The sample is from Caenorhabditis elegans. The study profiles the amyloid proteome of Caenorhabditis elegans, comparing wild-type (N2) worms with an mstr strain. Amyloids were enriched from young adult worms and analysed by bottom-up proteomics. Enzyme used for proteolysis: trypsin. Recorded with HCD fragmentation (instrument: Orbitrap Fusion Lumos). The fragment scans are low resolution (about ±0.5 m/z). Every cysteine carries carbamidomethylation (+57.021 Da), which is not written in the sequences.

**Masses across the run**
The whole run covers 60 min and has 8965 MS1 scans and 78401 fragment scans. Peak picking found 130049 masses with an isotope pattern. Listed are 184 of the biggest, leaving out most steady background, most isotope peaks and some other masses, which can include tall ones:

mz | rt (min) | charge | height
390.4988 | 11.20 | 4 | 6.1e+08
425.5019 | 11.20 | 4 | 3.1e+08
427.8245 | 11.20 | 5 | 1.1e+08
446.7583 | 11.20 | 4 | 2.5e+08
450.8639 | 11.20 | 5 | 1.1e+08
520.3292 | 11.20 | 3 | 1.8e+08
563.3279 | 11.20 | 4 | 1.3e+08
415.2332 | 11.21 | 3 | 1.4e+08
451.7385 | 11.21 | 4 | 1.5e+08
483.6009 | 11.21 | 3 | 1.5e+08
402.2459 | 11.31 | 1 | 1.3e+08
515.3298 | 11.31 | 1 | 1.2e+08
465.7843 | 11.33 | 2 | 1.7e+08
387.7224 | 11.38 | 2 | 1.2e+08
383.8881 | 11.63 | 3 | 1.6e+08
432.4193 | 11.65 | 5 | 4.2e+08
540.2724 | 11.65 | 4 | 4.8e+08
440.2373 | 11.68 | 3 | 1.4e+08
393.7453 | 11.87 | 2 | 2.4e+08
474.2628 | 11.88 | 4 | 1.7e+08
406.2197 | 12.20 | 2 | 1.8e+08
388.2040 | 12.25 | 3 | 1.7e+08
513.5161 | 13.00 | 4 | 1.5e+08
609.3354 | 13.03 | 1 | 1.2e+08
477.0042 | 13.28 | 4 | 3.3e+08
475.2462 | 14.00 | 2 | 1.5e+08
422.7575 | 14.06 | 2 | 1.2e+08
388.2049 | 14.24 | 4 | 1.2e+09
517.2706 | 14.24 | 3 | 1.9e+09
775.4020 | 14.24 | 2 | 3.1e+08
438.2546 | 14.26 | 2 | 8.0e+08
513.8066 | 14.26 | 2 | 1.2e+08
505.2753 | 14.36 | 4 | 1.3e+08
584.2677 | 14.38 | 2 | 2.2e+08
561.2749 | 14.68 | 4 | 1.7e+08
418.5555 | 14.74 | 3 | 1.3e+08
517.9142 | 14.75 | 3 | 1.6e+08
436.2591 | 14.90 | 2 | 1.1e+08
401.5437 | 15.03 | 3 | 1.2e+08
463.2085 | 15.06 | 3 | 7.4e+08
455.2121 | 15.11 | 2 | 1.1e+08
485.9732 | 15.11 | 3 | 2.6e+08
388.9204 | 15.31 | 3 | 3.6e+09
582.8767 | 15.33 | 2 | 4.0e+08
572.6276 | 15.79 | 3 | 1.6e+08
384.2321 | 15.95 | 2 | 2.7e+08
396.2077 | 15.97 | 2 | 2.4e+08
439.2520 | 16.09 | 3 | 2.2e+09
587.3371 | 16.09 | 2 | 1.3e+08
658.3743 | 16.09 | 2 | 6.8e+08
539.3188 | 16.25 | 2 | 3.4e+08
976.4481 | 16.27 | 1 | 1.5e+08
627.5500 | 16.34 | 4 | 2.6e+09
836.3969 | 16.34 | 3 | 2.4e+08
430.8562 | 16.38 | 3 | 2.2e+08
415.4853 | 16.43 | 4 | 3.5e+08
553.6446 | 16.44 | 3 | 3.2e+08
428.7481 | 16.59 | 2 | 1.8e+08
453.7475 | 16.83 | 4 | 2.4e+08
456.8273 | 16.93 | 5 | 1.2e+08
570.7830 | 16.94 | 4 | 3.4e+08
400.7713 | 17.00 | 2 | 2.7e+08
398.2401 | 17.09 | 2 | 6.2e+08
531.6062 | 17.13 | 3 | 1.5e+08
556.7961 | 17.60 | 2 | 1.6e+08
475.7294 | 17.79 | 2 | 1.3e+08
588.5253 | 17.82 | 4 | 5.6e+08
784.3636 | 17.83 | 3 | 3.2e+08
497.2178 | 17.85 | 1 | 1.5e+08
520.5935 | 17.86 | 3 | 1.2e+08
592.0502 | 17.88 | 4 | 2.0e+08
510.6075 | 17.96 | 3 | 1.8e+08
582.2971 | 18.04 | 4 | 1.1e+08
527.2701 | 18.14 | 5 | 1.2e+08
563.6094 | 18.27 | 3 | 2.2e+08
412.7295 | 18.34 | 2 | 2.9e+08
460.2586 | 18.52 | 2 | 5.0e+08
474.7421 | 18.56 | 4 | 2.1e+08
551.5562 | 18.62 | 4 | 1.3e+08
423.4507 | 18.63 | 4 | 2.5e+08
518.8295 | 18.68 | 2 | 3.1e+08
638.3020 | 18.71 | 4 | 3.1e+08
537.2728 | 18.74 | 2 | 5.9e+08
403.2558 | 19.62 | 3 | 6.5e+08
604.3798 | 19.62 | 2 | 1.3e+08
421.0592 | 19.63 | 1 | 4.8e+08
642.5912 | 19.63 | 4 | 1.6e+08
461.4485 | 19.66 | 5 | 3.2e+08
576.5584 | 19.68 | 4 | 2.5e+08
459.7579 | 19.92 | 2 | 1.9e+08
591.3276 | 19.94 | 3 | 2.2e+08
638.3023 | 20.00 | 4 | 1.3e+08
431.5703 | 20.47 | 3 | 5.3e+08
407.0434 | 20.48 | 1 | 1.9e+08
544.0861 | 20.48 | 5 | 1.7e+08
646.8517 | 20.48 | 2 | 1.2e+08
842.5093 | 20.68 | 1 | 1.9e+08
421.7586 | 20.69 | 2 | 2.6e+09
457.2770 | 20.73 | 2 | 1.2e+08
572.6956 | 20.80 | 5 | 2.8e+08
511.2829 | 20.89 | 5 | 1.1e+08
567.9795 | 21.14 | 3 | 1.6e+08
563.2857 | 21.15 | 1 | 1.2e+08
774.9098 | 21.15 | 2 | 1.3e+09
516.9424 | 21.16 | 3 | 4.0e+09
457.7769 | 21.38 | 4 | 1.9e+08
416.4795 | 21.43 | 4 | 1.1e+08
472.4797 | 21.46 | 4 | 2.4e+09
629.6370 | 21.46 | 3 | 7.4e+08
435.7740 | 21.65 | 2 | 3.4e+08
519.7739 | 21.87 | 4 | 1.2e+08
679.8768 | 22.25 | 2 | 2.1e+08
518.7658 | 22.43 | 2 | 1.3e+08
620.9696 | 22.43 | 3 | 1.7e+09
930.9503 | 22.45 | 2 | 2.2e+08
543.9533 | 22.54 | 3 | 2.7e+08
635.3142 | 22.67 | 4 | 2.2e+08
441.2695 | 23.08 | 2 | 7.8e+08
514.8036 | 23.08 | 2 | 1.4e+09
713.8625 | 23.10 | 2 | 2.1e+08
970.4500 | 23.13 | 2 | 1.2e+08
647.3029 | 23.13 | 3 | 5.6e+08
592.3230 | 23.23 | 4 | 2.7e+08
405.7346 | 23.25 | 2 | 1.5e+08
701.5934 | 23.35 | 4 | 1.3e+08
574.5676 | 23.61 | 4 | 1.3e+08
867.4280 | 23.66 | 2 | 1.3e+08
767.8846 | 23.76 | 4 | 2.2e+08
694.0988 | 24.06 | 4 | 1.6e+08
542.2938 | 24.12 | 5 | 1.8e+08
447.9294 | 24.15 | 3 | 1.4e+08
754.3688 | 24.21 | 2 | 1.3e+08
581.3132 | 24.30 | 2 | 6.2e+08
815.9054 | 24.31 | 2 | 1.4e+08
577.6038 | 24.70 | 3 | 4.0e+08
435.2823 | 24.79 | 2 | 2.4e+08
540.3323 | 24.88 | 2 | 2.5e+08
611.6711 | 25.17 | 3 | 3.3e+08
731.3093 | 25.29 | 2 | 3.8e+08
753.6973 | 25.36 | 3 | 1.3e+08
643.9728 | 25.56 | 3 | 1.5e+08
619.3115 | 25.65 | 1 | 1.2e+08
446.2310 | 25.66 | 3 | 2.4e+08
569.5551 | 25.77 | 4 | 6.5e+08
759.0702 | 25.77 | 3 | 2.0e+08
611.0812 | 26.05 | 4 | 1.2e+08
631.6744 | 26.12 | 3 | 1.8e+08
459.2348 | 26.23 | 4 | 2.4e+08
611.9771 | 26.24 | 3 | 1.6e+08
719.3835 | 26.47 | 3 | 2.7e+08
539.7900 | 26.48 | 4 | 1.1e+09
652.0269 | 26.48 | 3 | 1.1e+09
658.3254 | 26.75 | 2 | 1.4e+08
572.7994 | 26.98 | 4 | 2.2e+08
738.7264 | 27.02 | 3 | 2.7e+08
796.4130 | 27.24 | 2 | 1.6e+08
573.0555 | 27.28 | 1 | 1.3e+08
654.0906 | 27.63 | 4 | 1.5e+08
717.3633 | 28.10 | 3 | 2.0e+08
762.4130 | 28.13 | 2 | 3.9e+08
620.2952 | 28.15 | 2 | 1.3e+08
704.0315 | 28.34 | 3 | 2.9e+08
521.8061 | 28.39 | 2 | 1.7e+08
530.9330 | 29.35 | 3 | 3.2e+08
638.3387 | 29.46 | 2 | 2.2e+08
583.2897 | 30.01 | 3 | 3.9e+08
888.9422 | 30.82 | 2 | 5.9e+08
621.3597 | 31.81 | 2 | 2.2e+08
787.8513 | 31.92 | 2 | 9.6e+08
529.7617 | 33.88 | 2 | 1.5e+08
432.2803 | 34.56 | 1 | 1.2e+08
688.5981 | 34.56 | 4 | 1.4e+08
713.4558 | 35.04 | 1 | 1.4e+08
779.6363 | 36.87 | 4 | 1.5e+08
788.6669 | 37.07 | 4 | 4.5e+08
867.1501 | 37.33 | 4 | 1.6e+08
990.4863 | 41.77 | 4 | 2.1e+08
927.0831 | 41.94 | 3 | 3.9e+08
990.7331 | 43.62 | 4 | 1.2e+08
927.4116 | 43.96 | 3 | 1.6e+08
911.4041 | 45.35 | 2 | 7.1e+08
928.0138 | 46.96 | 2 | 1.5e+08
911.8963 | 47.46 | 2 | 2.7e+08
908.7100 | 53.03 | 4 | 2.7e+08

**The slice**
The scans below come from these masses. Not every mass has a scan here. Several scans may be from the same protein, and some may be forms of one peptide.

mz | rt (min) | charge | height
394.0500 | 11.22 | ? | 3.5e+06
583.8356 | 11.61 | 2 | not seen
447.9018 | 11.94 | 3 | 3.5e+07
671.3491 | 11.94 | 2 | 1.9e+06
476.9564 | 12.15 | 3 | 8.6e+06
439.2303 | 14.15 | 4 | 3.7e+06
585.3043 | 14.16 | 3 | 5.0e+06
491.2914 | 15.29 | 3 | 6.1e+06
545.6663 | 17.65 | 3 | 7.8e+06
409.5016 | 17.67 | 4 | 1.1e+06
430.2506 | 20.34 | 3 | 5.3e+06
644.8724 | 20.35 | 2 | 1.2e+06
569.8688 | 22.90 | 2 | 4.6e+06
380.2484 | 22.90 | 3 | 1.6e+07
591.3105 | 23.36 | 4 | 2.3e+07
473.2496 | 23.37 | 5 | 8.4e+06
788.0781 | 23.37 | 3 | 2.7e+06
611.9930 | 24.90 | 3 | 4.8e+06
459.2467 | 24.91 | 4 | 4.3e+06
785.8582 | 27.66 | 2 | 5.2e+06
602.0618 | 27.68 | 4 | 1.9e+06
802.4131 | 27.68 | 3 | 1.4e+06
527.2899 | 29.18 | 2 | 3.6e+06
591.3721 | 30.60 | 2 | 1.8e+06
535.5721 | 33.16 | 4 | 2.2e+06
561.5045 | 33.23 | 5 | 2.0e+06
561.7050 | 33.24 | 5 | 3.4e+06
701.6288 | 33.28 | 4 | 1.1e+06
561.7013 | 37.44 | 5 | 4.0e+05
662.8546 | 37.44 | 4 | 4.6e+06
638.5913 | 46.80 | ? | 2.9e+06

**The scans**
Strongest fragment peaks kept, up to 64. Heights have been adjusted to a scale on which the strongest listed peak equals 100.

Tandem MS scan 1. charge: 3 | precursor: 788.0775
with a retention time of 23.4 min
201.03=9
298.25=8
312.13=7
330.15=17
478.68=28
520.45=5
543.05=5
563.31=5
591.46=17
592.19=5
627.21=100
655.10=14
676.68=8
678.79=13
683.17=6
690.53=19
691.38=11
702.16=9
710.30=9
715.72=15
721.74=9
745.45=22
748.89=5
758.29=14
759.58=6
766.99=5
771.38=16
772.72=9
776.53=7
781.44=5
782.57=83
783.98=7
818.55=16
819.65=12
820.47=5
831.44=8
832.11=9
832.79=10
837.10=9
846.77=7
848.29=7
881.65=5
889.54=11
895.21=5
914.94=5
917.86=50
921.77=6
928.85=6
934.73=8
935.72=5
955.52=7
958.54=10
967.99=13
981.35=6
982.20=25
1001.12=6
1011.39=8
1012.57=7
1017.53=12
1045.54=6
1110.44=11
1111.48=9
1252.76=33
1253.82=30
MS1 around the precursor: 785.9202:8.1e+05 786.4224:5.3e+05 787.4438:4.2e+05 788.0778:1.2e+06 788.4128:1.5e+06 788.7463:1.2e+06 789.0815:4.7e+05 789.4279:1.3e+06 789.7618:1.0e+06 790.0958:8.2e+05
Fragment assignments:
520.45 y4
591.46 y5 +A
690.53 y6 +V
818.55 y7 +K
955.52 y8 +H
543.05 y9(2+) +E
1252.76 y11 +PA
627.21 y11(2+)
676.68 y12(2+) +V
758.29 y13(2+) +Y
917.86 y16(2+) +GDF
655.10 y17(3+) +K
1017.53 y18(2+) +A
678.79 y18(3+)
721.74 y19(3+) +E
745.45 y20(3+) +A
201.03 b2 +EA
330.15 b3 +E
848.29 b8
1011.39 b9 +Y
1110.44 b10 +V
772.72 b14(2+)
837.10 b15(2+) +K
312.13 b3-H2O
831.44 y14(2+) or b8-NH3
691.38 y6 isotope
1111.48 b10 isotope
1253.82 y11 isotope
Proposed sequence: EAEAKGDFYVPAEHKVAFVVR (near certain)
Protein: Large ribosomal subunit protein uL30 (rpl-7, O01802)

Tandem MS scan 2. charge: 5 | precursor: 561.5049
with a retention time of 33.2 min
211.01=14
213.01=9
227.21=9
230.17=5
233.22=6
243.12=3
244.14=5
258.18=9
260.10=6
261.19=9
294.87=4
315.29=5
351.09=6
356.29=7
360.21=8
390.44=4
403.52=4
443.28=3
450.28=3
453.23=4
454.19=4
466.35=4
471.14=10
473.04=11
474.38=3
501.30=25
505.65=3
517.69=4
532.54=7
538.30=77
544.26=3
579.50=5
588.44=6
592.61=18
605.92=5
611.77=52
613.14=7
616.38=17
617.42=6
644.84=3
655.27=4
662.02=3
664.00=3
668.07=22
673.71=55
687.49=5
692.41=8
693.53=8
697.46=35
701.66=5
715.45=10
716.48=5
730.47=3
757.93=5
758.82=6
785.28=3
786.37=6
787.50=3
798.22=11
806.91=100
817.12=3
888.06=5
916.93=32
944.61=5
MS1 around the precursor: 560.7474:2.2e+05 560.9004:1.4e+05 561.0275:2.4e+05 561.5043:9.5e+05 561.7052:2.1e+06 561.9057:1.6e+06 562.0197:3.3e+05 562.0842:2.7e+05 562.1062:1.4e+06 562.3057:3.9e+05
Fragment assignments:
466.35 y3 +YKR
579.50 y4 +L
692.41 y5 +L
944.61 y7 +HD
473.04 y7(2+)
757.93 y12(2+)
806.91 y13(2+) +P
538.30 y13(3+)
888.06 y14(2+) +Y
592.61 y14(3+)
916.93 y15(2+) +G
611.77 y15(3+)
673.71 y16(3+) +W
227.21 b2 +II
356.29 b3 +E
453.23 b4 +P
616.38 b5 +Y
715.45 b6 +V
697.46 b6-H2O or y17(3+)
617.42 b5 isotope
716.48 b6 isotope
Proposed sequence: IIEPYVAWGYPNNKTIHDLLYKR (near certain)
Protein: Large ribosomal subunit protein uL30 (rpl-7, O01802)

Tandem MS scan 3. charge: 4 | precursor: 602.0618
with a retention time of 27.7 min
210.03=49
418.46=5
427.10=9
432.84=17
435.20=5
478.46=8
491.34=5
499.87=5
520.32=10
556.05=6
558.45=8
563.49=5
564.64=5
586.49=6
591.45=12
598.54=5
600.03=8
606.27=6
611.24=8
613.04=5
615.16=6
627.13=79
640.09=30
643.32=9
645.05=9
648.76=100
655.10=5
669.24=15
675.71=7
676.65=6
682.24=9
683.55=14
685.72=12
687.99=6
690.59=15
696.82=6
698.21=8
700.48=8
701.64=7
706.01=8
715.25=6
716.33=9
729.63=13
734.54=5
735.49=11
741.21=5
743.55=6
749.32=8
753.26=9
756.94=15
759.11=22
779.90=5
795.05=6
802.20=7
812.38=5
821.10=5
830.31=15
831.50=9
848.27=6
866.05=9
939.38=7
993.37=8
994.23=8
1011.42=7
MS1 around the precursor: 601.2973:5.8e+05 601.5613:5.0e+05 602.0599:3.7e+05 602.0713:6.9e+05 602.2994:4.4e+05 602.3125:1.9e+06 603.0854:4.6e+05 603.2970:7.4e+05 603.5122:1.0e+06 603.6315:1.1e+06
Fragment assignments: none made
Proposed sequence: unidentified

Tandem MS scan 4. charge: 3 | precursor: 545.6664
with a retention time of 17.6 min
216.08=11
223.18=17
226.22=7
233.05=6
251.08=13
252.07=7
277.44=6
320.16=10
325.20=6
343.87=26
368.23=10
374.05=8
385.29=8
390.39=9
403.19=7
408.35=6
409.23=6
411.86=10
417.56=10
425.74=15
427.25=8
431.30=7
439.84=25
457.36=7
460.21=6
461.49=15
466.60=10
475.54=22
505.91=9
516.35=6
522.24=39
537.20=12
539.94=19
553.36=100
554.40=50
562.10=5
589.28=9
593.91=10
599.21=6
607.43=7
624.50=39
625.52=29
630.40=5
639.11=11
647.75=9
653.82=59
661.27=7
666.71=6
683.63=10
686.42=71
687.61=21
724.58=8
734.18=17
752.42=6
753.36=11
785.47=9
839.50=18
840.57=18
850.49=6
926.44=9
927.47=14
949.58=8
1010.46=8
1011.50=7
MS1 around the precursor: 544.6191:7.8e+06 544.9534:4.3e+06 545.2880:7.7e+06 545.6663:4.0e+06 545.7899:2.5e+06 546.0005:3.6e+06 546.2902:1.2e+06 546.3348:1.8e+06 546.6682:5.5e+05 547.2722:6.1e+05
Fragment assignments:
460.21 y4
589.28 y5 +E
686.42 y6 +P
785.47 y7 +V
457.36 y8(2+) +Q
1010.46 y9 +P
505.91 y9(2+)
683.63 y12(2+) +KKV
734.18 y13(2+) +T
522.24 y14(3+) +P
850.49 b8
425.74 b8(2+)
949.58 b9 +V
475.54 b9(2+)
639.11 b12(2+) +PET
607.43 b6-H2O
343.87 y6(2+) or b10-H2O(3+)
539.94 parent-H2O(3+)
687.61 y6 isotope
Proposed sequence: APTKKVPQVPETVLK (near certain)
Protein: Large ribosomal subunit protein uL30 (rpl-7, O01802)

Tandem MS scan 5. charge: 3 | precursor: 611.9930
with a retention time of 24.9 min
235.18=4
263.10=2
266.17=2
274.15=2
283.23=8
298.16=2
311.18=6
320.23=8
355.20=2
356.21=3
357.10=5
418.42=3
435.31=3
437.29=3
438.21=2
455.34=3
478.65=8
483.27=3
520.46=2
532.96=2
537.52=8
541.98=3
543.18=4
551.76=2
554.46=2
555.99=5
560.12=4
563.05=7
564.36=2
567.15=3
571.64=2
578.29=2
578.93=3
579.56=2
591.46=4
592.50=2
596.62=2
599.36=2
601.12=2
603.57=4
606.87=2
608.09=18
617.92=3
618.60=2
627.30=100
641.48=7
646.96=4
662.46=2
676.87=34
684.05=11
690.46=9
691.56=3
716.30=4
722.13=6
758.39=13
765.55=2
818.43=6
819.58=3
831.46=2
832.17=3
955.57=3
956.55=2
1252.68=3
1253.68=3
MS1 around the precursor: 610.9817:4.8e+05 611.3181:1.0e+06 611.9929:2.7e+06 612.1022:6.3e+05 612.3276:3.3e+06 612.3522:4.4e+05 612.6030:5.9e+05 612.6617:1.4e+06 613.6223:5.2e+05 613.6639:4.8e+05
Relative to scan 1, this peptide measures about 528.25 Da lighter. Shared peaks include scan 1's y4, y5, y6, y8, y11, y11(2+), y12(2+) and y13(2+). Moved by the same mass: that scan's b8 to 320.23 (b3 here), b9 to 483.27 (b4 here).
Fragment assignments:
520.46 y4
591.46 y5 +A
690.46 y6 +V
955.57 y8 +HK
478.65 y8(2+)
1252.68 y11 +PAE
627.30 y11(2+)
676.87 y12(2+) +V
758.39 y13(2+) +Y
320.23 b3 +GDF
483.27 b4 +Y
691.56 y6 isotope
956.55 y8 isotope
Proposed sequence: GDFYVPAEHKVAFVVR (near certain)
Protein: Large ribosomal subunit protein uL30 (rpl-7, O01802)

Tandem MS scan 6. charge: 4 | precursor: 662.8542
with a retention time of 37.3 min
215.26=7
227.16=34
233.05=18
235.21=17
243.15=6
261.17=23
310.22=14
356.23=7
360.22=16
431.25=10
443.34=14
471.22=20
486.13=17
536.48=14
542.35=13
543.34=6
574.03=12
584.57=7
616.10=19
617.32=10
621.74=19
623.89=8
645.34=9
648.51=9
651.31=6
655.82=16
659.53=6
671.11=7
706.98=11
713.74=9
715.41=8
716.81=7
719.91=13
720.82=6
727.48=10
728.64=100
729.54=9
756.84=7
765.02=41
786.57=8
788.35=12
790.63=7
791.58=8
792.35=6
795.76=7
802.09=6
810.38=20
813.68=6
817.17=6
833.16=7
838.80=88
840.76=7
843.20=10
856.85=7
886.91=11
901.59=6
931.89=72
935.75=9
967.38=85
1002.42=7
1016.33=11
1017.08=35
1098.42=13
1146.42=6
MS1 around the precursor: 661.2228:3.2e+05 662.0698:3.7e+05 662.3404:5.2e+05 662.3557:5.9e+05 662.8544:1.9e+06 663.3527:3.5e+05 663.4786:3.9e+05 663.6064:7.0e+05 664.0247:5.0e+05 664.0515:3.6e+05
Fragment assignments:
310.22 y2 +YK
536.48 y4 +LL
651.31 y5 +D
788.35 y6 +H
901.59 y7 +I
1002.42 y8 +T
728.64 y12(2+)
486.13 y12(3+)
810.38 y13(2+) +Y
838.80 y14(2+) +G
931.89 y15(2+) +W
967.38 y16(2+) +A
1016.33 y17(2+) +V
1098.42 y18(2+) +Y
765.02 y19(3+) +P
227.16 b2 +II
356.23 b3 +E
715.41 b6 +PYV
786.57 b7 +A
645.34 b11(2+) or y16(3+)
Proposed sequence: IIEPYVAWGYPNNKTIHDLLYK via the M+1 peak (likely); IIEPYVAWGYPNN(+0.98)KTIHDLLYK (long shot); IIEPYVAWGYPN(+0.98)NKTIHDLLYK (long shot)
A deamidated peptide is hard to tell from a heavier isotope of the unmodified one.
Protein: Large ribosomal subunit protein uL30 (rpl-7, O01802)

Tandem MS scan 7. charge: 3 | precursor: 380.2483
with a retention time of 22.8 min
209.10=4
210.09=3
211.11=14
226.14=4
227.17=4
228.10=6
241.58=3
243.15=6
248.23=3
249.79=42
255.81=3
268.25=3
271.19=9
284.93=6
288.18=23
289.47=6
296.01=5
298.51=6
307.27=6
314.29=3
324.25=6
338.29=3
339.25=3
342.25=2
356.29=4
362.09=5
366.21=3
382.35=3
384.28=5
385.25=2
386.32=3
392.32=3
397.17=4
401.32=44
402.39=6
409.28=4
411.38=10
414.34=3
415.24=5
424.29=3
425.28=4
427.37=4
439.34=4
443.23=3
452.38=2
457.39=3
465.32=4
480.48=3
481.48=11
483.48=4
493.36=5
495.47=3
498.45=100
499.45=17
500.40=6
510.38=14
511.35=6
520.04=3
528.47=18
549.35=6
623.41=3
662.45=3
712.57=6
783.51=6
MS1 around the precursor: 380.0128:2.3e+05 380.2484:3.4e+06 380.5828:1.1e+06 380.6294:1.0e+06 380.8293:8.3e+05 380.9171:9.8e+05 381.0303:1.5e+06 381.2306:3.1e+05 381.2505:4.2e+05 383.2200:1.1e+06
Fragment assignments:
288.18 y2 +LR
401.32 y3 +L
498.45 y4 +P
249.79 y4(2+)
712.57 y6 +TL
783.51 y7 +A
228.10 b2 +LN
356.29 b3 +K
427.37 b4 +A
528.47 b5 +T
271.19 y2-NH3
481.48 y4-NH3
211.11 b2-NH3
510.38 b5-H2O
402.39 y3 isotope
499.45 y4 isotope
511.35 b5-H2O isotope
Proposed sequence: LNKATLPLLR (near certain)
Protein: Large ribosomal subunit protein uL30 (rpl-7, O01802)

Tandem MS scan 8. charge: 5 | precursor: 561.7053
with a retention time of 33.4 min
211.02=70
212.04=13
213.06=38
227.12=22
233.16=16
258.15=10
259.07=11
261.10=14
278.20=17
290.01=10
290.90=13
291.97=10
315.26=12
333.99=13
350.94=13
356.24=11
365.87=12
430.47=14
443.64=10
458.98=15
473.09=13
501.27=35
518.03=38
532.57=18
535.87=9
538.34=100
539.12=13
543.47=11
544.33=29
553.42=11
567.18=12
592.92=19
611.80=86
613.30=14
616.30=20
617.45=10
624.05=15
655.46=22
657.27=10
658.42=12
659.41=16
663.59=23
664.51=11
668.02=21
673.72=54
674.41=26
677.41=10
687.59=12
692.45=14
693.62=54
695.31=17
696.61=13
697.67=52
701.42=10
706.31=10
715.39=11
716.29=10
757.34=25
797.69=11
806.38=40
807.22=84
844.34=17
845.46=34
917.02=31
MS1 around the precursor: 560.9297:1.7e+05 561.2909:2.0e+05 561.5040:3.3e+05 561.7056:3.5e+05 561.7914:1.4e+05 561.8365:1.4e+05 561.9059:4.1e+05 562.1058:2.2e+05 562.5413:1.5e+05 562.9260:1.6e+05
Fragment assignments:
692.45 y5
807.22 y6 +D
806.38 y13(2+)
538.34 y13(3+)
673.72 y16(3+) +WGY
227.12 b2 +II
356.24 b3 +E
616.30 b5 +PY
715.39 b6 +V
674.41 y5-H2O
693.62 b12-H2O(2+)
617.45 b5 isotope
Proposed sequence: IIEPYVAWGYPNNKTIHDLLYKR via the M+1 peak (near certain)
Protein: Large ribosomal subunit protein uL30 (rpl-7, O01802)

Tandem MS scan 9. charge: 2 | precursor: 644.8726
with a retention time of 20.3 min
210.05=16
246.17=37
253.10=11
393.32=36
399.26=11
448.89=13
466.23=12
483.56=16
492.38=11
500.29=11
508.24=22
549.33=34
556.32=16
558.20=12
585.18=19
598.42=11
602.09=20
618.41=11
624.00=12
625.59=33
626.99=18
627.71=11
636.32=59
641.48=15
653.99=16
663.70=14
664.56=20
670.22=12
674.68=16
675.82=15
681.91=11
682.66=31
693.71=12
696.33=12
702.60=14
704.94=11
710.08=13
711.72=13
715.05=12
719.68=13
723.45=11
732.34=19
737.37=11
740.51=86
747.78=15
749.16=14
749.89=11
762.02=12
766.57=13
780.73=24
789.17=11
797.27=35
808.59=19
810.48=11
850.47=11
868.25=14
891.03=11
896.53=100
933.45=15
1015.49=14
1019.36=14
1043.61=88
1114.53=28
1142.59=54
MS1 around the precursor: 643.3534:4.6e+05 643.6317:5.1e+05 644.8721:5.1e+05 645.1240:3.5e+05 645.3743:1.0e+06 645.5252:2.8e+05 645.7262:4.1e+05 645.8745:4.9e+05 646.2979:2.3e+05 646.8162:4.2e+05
Fragment assignments:
246.17 y2 +VK
393.32 y3 +F
492.38 y4 +V
549.33 y5 +G
664.56 y6 +N(+0.98)
625.59 b5
740.51 b6 +N(+0.98)
797.27 b7 +G
896.53 b8 +V
1043.61 b9 +F
1142.59 b10 +V
253.10 b2-NH3
723.45 b6-NH3
636.32 parent-H2O(2+)
Proposed sequence: LRQINN(+0.98)GVFVK (near certain)
Protein: Large ribosomal subunit protein uL30 (rpl-7, O01802)

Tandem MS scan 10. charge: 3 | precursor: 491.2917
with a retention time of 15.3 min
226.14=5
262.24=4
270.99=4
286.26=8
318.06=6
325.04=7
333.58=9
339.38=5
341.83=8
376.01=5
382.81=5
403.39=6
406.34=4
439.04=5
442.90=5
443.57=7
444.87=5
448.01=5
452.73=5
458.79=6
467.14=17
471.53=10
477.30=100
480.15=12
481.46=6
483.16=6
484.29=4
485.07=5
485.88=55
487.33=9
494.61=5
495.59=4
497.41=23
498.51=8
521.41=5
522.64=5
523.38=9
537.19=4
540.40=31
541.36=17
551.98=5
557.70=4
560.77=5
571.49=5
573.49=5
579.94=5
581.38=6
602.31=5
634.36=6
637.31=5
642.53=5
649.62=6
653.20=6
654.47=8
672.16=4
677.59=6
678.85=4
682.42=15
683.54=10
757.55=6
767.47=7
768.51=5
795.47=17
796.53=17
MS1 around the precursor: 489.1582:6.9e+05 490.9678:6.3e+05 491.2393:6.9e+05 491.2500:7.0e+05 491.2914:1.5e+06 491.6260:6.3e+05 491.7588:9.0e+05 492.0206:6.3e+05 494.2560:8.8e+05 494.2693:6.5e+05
Fragment assignments:
540.40 y4
677.59 y5 +H
682.42 b6
795.47 b7 +L
467.14 b8(2+) +H
523.38 y4-NH3
Proposed sequence: IRGINQLHPK(+43.01)PR (very likely)
Protein: Large ribosomal subunit protein uL30 (rpl-7, O01802)

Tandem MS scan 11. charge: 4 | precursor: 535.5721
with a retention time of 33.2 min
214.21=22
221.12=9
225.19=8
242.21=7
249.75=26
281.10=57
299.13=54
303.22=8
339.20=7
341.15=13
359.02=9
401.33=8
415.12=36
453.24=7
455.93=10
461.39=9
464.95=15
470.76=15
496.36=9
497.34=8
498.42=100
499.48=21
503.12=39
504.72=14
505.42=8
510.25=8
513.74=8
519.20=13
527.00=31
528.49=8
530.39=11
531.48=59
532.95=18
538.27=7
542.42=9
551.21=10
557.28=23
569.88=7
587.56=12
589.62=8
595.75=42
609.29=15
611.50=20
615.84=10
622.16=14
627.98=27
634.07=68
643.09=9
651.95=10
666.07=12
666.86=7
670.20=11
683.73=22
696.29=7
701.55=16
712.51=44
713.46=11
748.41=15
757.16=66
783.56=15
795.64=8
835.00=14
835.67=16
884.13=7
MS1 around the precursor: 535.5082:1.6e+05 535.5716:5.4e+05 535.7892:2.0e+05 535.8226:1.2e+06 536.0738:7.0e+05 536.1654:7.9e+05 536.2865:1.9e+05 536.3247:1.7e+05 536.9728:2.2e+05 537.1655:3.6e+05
Compared with scan 7, the neutral mass is about 1000.54 Da heavier. Shared peaks include that scan's y3, y4, y4(2+), y6 and y7.
Fragment assignments:
401.33 y3 +LLR
498.42 y4 +P
249.75 y4(2+)
611.50 y5 +L
712.51 y6 +T
783.56 y7 +A
513.74 y9(2+) +NK
569.88 y10(2+) +L
634.07 y11(2+) +K
683.73 y12(2+) +V
757.16 y13(2+) +F
538.27 y14(3+) +V
835.00 y15(2+) +G
595.75 y16(3+) +N(+0.98)
242.21 b2 +QI
528.49 b5 +NN(+0.98)G
225.19 b2-NH3
339.20 b3-NH3
510.25 b5-H2O
609.29 b6-H2O
214.21 a2
531.48 parent-H2O(4+)
499.48 y4 isotope
713.46 y6 isotope
Proposed sequence: QINN(+0.98)GVFVKLNKATLPLLR (likely); QINNGVFVKLN(+0.98)KATLPLLR (long shot); QIN(+0.98)NGVFVKLNKATLPLLR (long shot)
Protein: Large ribosomal subunit protein uL30 (rpl-7, O01802)

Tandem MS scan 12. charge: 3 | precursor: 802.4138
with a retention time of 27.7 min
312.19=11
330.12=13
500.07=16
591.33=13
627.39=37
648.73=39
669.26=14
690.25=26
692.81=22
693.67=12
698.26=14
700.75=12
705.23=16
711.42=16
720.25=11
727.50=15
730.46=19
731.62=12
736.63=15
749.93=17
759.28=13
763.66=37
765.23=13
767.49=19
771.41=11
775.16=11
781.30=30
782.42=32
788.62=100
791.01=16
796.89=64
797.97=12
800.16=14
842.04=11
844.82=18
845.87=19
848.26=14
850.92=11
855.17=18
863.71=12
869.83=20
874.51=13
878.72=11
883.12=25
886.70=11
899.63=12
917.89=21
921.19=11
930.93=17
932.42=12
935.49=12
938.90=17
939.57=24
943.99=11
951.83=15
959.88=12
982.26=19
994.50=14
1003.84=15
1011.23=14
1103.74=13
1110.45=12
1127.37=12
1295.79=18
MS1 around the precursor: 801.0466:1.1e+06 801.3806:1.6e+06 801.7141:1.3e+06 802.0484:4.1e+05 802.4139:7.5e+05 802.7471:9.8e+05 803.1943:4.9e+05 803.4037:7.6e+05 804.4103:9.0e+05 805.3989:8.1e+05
Fragment assignments:
591.33 y5
690.25 y6 +V
1295.79 y11
648.73 y11(2+)
698.26 y12(2+) +V
938.90 y16(2+)
669.26 y17(3+) +K
330.12 b3 +EAE
848.26 b8
1110.45 b10 +YV
312.19 b3-H2O
Proposed sequence: EAEAKGDFYVPAEHK(+43.01)VAFVVR (toss-up)
Protein: Large ribosomal subunit protein uL30 (rpl-7, O01802), if the peptide is right

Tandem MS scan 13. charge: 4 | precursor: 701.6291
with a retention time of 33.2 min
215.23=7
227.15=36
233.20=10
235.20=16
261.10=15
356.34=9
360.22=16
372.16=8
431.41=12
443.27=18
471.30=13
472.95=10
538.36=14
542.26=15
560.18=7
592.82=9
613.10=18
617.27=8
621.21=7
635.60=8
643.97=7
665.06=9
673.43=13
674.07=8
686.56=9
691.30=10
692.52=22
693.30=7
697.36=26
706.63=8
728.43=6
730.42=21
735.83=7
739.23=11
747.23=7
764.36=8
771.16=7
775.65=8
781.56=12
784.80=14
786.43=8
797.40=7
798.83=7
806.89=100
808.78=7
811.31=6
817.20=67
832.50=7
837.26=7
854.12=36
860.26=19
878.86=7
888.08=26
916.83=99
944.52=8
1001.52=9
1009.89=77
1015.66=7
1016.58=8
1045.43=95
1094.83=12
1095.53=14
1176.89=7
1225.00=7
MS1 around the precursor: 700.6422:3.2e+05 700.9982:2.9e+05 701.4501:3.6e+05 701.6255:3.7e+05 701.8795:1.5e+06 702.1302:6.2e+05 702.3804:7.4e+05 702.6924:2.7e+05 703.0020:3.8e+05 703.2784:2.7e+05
The same neutral mass as scan 2, at another charge and at about the same time. Shared peaks include scan 2's y5, y7, y7(2+), y13(2+), y13(3+), y14(2+), y15(2+) and y16(3+).
Fragment assignments:
692.52 y5
944.52 y7 +HD
472.95 y7(2+)
643.97 y10(2+) +KTI
806.89 y13(2+) +PNN
538.36 y13(3+)
888.08 y14(2+) +Y
916.83 y15(2+) +G
1009.89 y16(2+) +W
673.43 y16(3+)
1045.43 y17(2+) +A
1094.83 y18(2+) +V
730.42 y18(3+)
784.80 y19(3+) +Y
1225.00 y20(2+) +P
817.20 y20(3+)
227.15 b2 +II
356.34 b3 +E
786.43 b7
797.40 y13-H2O(2+)
Proposed sequence: IIEPYVAWGYPNNKTIHDLLYKR (near certain)
Protein: Large ribosomal subunit protein uL30 (rpl-7, O01802)

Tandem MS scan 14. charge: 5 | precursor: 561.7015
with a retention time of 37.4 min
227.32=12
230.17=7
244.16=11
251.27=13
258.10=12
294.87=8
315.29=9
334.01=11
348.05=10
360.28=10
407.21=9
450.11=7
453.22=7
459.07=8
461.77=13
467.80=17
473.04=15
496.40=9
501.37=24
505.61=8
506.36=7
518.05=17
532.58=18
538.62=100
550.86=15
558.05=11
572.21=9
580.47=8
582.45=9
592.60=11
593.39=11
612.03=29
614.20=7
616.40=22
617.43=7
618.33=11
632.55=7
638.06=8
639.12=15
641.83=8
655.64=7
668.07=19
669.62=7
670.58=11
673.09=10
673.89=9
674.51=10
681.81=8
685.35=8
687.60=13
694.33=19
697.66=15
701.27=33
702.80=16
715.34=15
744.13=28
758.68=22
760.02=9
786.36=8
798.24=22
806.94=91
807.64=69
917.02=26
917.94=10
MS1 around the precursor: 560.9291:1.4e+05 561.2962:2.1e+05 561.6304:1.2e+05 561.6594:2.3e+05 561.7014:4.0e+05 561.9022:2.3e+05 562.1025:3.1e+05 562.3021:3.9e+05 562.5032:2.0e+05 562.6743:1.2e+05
Compared with scan 2, the neutral mass is about 0.98 Da heavier. Shared peaks include scan 2's b2, b4, b5, b6, y7(2+), y13(2+), y13(3+) and y15(2+).
Fragment assignments:
807.64 y6
473.04 y7(2+) +H
701.27 y11(2+)
758.68 y12(2+) +N(+0.98)
806.94 y13(2+) +P
538.62 y13(3+)
917.02 y15(2+) +GY
227.32 b2 +II
453.22 b4 +EP
616.40 b5 +Y
715.34 b6 +V
786.36 b7 +A
702.80 b12(2+)
760.02 b13(2+) +N
674.51 y5-H2O
617.43 b5 isotope
Proposed sequence: IIEPYVAWGYPN(+0.98)NKTIHDLLYKR (toss-up); IIEPYVAWGYPNN(+0.98)KTIHDLLYKR (long shot)
The site of the modification is ambiguous.
Protein: Large ribosomal subunit protein uL30 (rpl-7, O01802)

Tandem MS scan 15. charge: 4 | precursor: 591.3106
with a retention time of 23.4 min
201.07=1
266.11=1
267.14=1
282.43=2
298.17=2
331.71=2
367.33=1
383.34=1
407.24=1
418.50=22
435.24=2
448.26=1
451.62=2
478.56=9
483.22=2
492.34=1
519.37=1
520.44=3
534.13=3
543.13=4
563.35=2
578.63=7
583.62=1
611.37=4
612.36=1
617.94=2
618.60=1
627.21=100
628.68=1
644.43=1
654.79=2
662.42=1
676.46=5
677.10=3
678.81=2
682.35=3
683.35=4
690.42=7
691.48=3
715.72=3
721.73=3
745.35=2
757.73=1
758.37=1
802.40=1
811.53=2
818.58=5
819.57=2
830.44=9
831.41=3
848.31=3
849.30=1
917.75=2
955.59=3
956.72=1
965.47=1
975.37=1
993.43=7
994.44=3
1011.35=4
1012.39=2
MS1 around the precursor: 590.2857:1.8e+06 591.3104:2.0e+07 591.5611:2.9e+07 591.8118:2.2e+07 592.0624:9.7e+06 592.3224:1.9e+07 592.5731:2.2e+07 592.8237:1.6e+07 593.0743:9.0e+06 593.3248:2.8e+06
The same neutral mass as scan 1, in a different charge state and at about the same time. Shared peaks include that scan's b8, b9, y4, y6, y7, y8, y11(2+) and y12(2+).
Fragment assignments:
520.44 y4
690.42 y6 +VA
818.58 y7 +K
955.59 y8 +H
478.56 y8(2+)
578.63 y10(2+) +AE
627.21 y11(2+) +P
418.50 y11(3+)
676.46 y12(2+) +V
848.31 b8
1011.35 b9 +Y
683.35 b7-H2O
830.44 b8-H2O
993.43 b9-H2O
691.48 y6 isotope
819.57 y7 isotope
831.41 b8-H2O isotope
849.30 b8 isotope
956.72 y8 isotope
1012.39 b9 isotope
Proposed sequence: EAEAKGDFYVPAEHKVAFVVR (near certain)
Protein: Large ribosomal subunit protein uL30 (rpl-7, O01802)

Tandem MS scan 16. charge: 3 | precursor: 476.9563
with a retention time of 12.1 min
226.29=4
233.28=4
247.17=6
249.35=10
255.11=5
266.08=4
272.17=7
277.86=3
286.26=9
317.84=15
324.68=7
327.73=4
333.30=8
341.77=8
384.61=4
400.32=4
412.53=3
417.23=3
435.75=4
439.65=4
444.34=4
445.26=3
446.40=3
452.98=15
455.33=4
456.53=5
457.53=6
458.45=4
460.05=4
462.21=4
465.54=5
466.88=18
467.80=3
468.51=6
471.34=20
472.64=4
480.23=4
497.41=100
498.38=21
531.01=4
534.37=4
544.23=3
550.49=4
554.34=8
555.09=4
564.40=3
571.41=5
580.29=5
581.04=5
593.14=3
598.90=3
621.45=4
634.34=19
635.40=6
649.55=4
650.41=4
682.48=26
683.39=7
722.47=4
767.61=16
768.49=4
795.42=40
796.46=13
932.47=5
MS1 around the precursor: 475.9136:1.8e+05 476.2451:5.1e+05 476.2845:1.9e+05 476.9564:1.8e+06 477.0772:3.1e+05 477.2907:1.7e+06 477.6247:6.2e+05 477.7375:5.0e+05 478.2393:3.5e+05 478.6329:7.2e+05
Against scan 10, the neutral mass is about 43.01 Da lighter. Recurring here: scan 10's b6, b7 and b8(2+). Shifted by that mass: scan 10's y4 to 497.41, y5 to 634.34.
Fragment assignments:
272.17 y2 +PR
400.32 y3 +K
497.41 y4 +P
249.35 y4(2+)
634.34 y5 +H
317.84 y5(2+)
554.34 b5
682.48 b6 +Q
795.42 b7 +L
932.47 b8 +H
466.88 b8(2+)
471.34 parent-H2O(3+)
498.38 y4 isotope
635.40 y5 isotope
683.39 b6 isotope
796.46 b7 isotope
Proposed sequence: IRGINQLHPKPR (near certain)
Protein: Large ribosomal subunit protein uL30 (rpl-7, O01802)

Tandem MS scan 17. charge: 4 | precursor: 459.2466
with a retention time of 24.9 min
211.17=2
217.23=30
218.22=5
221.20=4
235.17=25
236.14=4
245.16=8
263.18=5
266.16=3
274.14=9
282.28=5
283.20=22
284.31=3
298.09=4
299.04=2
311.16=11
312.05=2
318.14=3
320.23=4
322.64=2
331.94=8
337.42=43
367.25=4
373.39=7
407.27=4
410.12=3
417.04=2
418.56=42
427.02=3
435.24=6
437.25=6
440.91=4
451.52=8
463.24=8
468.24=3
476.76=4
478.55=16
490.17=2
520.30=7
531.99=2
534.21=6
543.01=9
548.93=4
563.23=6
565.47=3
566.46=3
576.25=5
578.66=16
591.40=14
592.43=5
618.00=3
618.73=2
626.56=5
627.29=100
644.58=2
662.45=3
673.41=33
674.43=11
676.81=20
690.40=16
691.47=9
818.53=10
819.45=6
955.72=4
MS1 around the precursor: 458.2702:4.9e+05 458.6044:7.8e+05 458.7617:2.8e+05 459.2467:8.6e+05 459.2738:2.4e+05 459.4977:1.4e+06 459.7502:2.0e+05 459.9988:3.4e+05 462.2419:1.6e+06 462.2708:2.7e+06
Same neutral mass as scan 5, at another charge and at about the same time. Shared peaks include scan 5's b3, y4, y5, y6, y8, y8(2+), y11(2+) and y12(2+).
Fragment assignments:
274.14 y2 +VR
373.39 y3 +V
520.30 y4 +F
591.40 y5 +A
690.40 y6 +V
818.53 y7 +K
955.72 y8 +H
478.55 y8(2+)
543.01 y9(2+) +E
578.66 y10(2+) +A
627.29 y11(2+) +P
418.56 y11(3+)
676.81 y12(2+) +V
451.52 y12(3+)
320.23 b3 +GDF
673.41 y6-NH3
592.43 y5 isotope
674.43 y6-NH3 isotope
691.47 y6 isotope
819.45 y7 isotope
Proposed sequence: GDFYVPAEHKVAFVVR (near certain)
Protein: Large ribosomal subunit protein uL30 (rpl-7, O01802)

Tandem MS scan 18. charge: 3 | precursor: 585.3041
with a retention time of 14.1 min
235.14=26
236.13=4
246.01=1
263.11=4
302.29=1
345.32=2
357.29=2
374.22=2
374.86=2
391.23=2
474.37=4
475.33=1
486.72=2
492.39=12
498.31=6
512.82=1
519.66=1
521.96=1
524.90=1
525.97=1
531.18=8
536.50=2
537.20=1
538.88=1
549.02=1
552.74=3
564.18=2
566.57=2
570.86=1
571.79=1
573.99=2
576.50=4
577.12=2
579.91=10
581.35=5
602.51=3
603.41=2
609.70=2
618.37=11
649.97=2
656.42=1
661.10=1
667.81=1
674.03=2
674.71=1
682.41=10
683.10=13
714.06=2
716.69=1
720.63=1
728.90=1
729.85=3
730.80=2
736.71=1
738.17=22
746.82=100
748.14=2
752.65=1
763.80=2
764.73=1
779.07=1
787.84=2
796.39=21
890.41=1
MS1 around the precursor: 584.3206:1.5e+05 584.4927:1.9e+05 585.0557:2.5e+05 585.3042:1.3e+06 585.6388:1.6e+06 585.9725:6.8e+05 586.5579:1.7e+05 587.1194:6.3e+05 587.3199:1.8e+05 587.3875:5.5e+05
Fragment assignments:
345.32 y3 +GLR
474.37 y4 +E
602.51 y5 +K
536.50 y9(2+)
682.41 y11(2+) +EY
746.82 y12(2+) +Q
796.39 y13(2+) +V
531.18 y13(3+)
263.11 b2 +YV
374.22 b3-NH3
235.14 a2
475.33 y4 isotope
Proposed sequence: YVQEYRNAQKEGLR (near certain)
Protein: Large ribosomal subunit protein uL30 (rpl-7, O01802)

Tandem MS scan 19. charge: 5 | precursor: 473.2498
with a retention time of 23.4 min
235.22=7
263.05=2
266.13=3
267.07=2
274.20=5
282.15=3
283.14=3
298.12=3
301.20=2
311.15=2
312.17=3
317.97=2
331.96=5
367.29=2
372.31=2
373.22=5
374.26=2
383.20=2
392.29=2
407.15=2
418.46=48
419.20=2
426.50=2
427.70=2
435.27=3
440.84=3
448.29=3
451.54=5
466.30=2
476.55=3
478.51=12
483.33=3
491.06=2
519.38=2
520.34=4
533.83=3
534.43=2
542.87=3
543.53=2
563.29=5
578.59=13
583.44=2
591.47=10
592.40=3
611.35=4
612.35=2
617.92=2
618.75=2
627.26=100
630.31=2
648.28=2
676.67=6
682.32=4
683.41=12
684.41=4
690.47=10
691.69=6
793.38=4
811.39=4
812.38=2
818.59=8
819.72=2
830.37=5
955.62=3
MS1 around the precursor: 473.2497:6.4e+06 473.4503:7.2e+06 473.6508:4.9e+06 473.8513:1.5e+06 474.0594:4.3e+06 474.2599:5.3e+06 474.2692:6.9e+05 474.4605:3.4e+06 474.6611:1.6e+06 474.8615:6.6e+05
Same neutral mass as scan 15, at another charge and at about the same time. The peaks in common include scan 15's y4, y6, y7, y8, y8(2+), y10(2+), y11(2+) and y11(3+).
Fragment assignments:
274.20 y2 +VR
520.34 y4 +FV
591.47 y5 +A
690.47 y6 +V
818.59 y7 +K
955.62 y8 +H
478.51 y8(2+)
578.59 y10(2+) +AE
627.26 y11(2+) +P
418.46 y11(3+)
312.17 b3-H2O
383.20 b4-H2O
683.41 b7-H2O
830.37 b8-H2O
592.40 y5 isotope
684.41 b7-H2O isotope
819.72 y7 isotope
Proposed sequence: EAEAKGDFYVPAEHKVAFVVR (near certain)
Protein: Large ribosomal subunit protein uL30 (rpl-7, O01802)

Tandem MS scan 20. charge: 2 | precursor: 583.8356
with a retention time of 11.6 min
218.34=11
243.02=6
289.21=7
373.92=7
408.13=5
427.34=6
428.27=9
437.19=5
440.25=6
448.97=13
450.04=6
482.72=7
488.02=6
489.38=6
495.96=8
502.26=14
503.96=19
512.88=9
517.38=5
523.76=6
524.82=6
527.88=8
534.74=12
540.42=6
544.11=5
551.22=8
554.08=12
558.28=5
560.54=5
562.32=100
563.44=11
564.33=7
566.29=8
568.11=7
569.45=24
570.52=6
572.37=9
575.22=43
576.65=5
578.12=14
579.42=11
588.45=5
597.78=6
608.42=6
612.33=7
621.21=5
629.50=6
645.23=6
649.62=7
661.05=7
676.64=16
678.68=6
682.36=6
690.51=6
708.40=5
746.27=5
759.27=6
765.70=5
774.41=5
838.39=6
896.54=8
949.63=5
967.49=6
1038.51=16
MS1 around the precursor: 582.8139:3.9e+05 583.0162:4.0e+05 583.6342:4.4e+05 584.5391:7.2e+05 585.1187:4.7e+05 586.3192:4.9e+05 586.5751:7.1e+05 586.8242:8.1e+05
Fragment assignments:
218.34 y2 +AK
289.21 y3 +A
489.38 y5 +TV
588.45 y6 +V
896.54 y8 +HK(+43.01)
448.97 y8(2+)
512.88 y9(2+) +Q
579.42 b5
949.63 b9
503.96 y9-H2O(2+)
562.32 b5-NH3
575.22 parent-H2O(2+)
563.44 b5-NH3 isotope
Proposed sequence: AAQHK(+43.01)VTVAAK (very likely)
Protein: Large ribosomal subunit protein uL30 (rpl-7, O01802)

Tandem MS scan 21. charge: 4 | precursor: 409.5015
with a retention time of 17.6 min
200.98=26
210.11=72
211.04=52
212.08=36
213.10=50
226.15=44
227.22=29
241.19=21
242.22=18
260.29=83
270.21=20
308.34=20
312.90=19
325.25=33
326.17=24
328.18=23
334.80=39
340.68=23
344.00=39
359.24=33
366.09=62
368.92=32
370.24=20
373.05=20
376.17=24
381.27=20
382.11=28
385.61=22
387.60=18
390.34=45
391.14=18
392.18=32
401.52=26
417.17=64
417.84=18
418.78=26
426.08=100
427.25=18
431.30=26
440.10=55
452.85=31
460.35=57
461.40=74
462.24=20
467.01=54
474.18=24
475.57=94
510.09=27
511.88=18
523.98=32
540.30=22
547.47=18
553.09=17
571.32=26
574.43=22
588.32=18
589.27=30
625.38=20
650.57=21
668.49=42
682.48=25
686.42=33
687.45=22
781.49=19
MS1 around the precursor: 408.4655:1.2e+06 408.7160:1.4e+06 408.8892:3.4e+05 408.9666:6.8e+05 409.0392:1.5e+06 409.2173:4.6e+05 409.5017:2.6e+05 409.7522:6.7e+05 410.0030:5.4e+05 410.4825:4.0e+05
Same neutral mass as scan 4, in a different charge state and at about the same time. The peaks in common include that scan's b8(2+), b9(2+), y4, y5 and y6.
Fragment assignments:
260.29 y2 +LK
359.24 y3 +V
460.35 y4 +T
589.27 y5 +E
686.42 y6 +P
270.21 b3 +APT
625.38 b6 +KKV
426.08 b8(2+) +PQ
475.57 b9(2+) +V
523.98 b10(2+) +P
588.32 b11(2+) +E
571.32 y5-H2O
381.27 b4-NH3
Proposed sequence: APTKKVPQVPETVLK (near certain)
Protein: Large ribosomal subunit protein uL30 (rpl-7, O01802)

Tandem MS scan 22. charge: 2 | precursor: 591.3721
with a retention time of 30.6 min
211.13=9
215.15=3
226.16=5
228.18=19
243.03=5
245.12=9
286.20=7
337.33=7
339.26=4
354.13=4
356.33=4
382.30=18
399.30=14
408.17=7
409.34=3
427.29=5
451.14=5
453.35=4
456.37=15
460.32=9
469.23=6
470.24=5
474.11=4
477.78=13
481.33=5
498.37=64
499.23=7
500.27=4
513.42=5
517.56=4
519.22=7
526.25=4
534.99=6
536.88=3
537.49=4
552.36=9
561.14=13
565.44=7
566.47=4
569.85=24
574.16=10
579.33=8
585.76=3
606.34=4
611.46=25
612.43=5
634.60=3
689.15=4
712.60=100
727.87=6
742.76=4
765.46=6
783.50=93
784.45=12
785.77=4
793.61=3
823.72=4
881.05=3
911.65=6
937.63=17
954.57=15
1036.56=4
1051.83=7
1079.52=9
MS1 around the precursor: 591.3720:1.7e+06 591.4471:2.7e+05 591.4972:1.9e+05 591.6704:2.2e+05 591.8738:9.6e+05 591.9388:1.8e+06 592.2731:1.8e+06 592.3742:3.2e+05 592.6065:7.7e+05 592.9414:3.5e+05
Against scan 7, the neutral mass is about 43.01 Da heavier. Shared peaks include that scan's b2, y4, y6 and y7. Shifted by that mass: scan 7's b3 to 399.30.
Fragment assignments:
498.37 y4
611.46 y5 +L
712.60 y6 +T
783.50 y7 +A
954.57 y8 +K(+43.01)
477.78 y8(2+)
534.99 y9(2+) +N
228.18 b2 +LN
399.30 b3 +K(+43.01)
481.33 y4-NH3
765.46 y7-H2O
937.63 y8-NH3
211.13 b2-NH3
382.30 b3-NH3
453.35 b4-NH3
499.23 y4 isotope
612.43 y5 isotope
784.45 y7 isotope
Proposed sequence: LNK(+43.01)ATLPLLR (very likely)
Protein: Large ribosomal subunit protein uL30 (rpl-7, O01802)

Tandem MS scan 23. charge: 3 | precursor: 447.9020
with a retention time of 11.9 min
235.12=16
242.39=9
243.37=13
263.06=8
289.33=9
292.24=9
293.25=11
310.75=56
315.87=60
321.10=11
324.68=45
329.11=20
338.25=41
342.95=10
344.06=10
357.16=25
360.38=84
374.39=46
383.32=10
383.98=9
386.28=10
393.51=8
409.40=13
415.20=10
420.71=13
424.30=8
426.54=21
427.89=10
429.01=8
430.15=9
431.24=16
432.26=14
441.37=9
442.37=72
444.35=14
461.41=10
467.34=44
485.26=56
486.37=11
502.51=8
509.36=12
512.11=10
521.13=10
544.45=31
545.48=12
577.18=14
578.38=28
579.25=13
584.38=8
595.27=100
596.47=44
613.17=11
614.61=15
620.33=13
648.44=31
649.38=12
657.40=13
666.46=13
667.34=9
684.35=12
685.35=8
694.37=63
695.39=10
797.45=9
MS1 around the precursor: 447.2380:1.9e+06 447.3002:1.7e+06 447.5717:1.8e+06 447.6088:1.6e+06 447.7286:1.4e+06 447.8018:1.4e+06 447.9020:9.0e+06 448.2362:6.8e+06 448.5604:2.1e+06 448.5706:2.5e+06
Fragment assignments:
338.25 y2 +YR
467.34 y3 +E
595.27 y4 +Q
694.37 y5 +V
357.16 b3 +RAE
485.26 b4 +K
243.37 b4(2+)
648.44 b5 +Y
324.68 b5(2+)
374.39 b6(2+) +V
315.87 b5-H2O(2+)
584.38 b9(2+) or y9-H2O(2+)
486.37 b4 isotope
596.47 y4 isotope
649.38 b5 isotope
695.39 y5 isotope
Proposed sequence: RAEKYVQEYR (near certain)
Protein: Large ribosomal subunit protein uL30 (rpl-7, O01802)

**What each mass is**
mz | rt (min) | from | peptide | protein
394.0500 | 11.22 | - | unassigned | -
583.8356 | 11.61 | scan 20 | AAQHK(+43.01)VTVAAK | rpl-7
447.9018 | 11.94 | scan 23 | RAEKYVQEYR | rpl-7
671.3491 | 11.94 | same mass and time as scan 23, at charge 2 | RAEKYVQEYR | rpl-7
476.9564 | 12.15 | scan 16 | IRGINQLHPKPR | rpl-7
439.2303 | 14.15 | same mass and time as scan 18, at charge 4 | YVQEYRNAQKEGLR | rpl-7
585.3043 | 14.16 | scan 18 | YVQEYRNAQKEGLR | rpl-7
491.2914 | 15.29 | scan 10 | IRGINQLHPK(+43.01)PR | rpl-7
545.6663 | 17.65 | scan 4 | APTKKVPQVPETVLK | rpl-7
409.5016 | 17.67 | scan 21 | APTKKVPQVPETVLK | rpl-7
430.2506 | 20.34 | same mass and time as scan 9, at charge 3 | LRQINN(+0.98)GVFVK | rpl-7
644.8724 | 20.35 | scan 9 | LRQINN(+0.98)GVFVK | rpl-7
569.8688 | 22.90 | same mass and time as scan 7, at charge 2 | LNKATLPLLR | rpl-7
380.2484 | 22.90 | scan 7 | LNKATLPLLR | rpl-7
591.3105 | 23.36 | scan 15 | EAEAKGDFYVPAEHKVAFVVR | rpl-7
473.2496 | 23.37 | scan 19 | EAEAKGDFYVPAEHKVAFVVR | rpl-7
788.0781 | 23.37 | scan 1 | EAEAKGDFYVPAEHKVAFVVR | rpl-7
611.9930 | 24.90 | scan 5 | GDFYVPAEHKVAFVVR | rpl-7
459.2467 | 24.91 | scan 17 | GDFYVPAEHKVAFVVR | rpl-7
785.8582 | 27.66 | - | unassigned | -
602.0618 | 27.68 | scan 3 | unassigned | -
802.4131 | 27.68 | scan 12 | EAEAKGDFYVPAEHK(+43.01)VAFVVR (only a guess) | rpl-7, if the peptide is right
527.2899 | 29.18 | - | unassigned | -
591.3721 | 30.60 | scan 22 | LNK(+43.01)ATLPLLR | rpl-7
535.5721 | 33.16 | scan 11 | QINN(+0.98)GVFVKLNKATLPLLR (uncertain) | rpl-7
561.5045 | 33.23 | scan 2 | IIEPYVAWGYPNNKTIHDLLYKR | rpl-7
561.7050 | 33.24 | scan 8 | IIEPYVAWGYPNNKTIHDLLYKR via the M+1 peak | rpl-7
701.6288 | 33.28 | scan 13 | IIEPYVAWGYPNNKTIHDLLYKR | rpl-7
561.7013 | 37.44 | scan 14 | IIEPYVAWGYPN(+0.98)NKTIHDLLYKR (site uncertain) | rpl-7
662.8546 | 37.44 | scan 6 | IIEPYVAWGYPNNKTIHDLLYK via the M+1 peak (uncertain) | rpl-7
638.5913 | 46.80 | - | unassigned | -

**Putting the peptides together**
- Scans 1, 2, 4, 5, 6, 7, 8, 9, 10, 11, 13, 14, 15, 16, 17, 18, 19, 20, 21, 22 and 23: 12 peptides of Large ribosomal subunit protein uL30 (rpl-7, O01802). These scans cover residues 2-16, 28-38, 49-66, 70-102 and 110-153 of its 244 residues. Scan 12 may belong here too.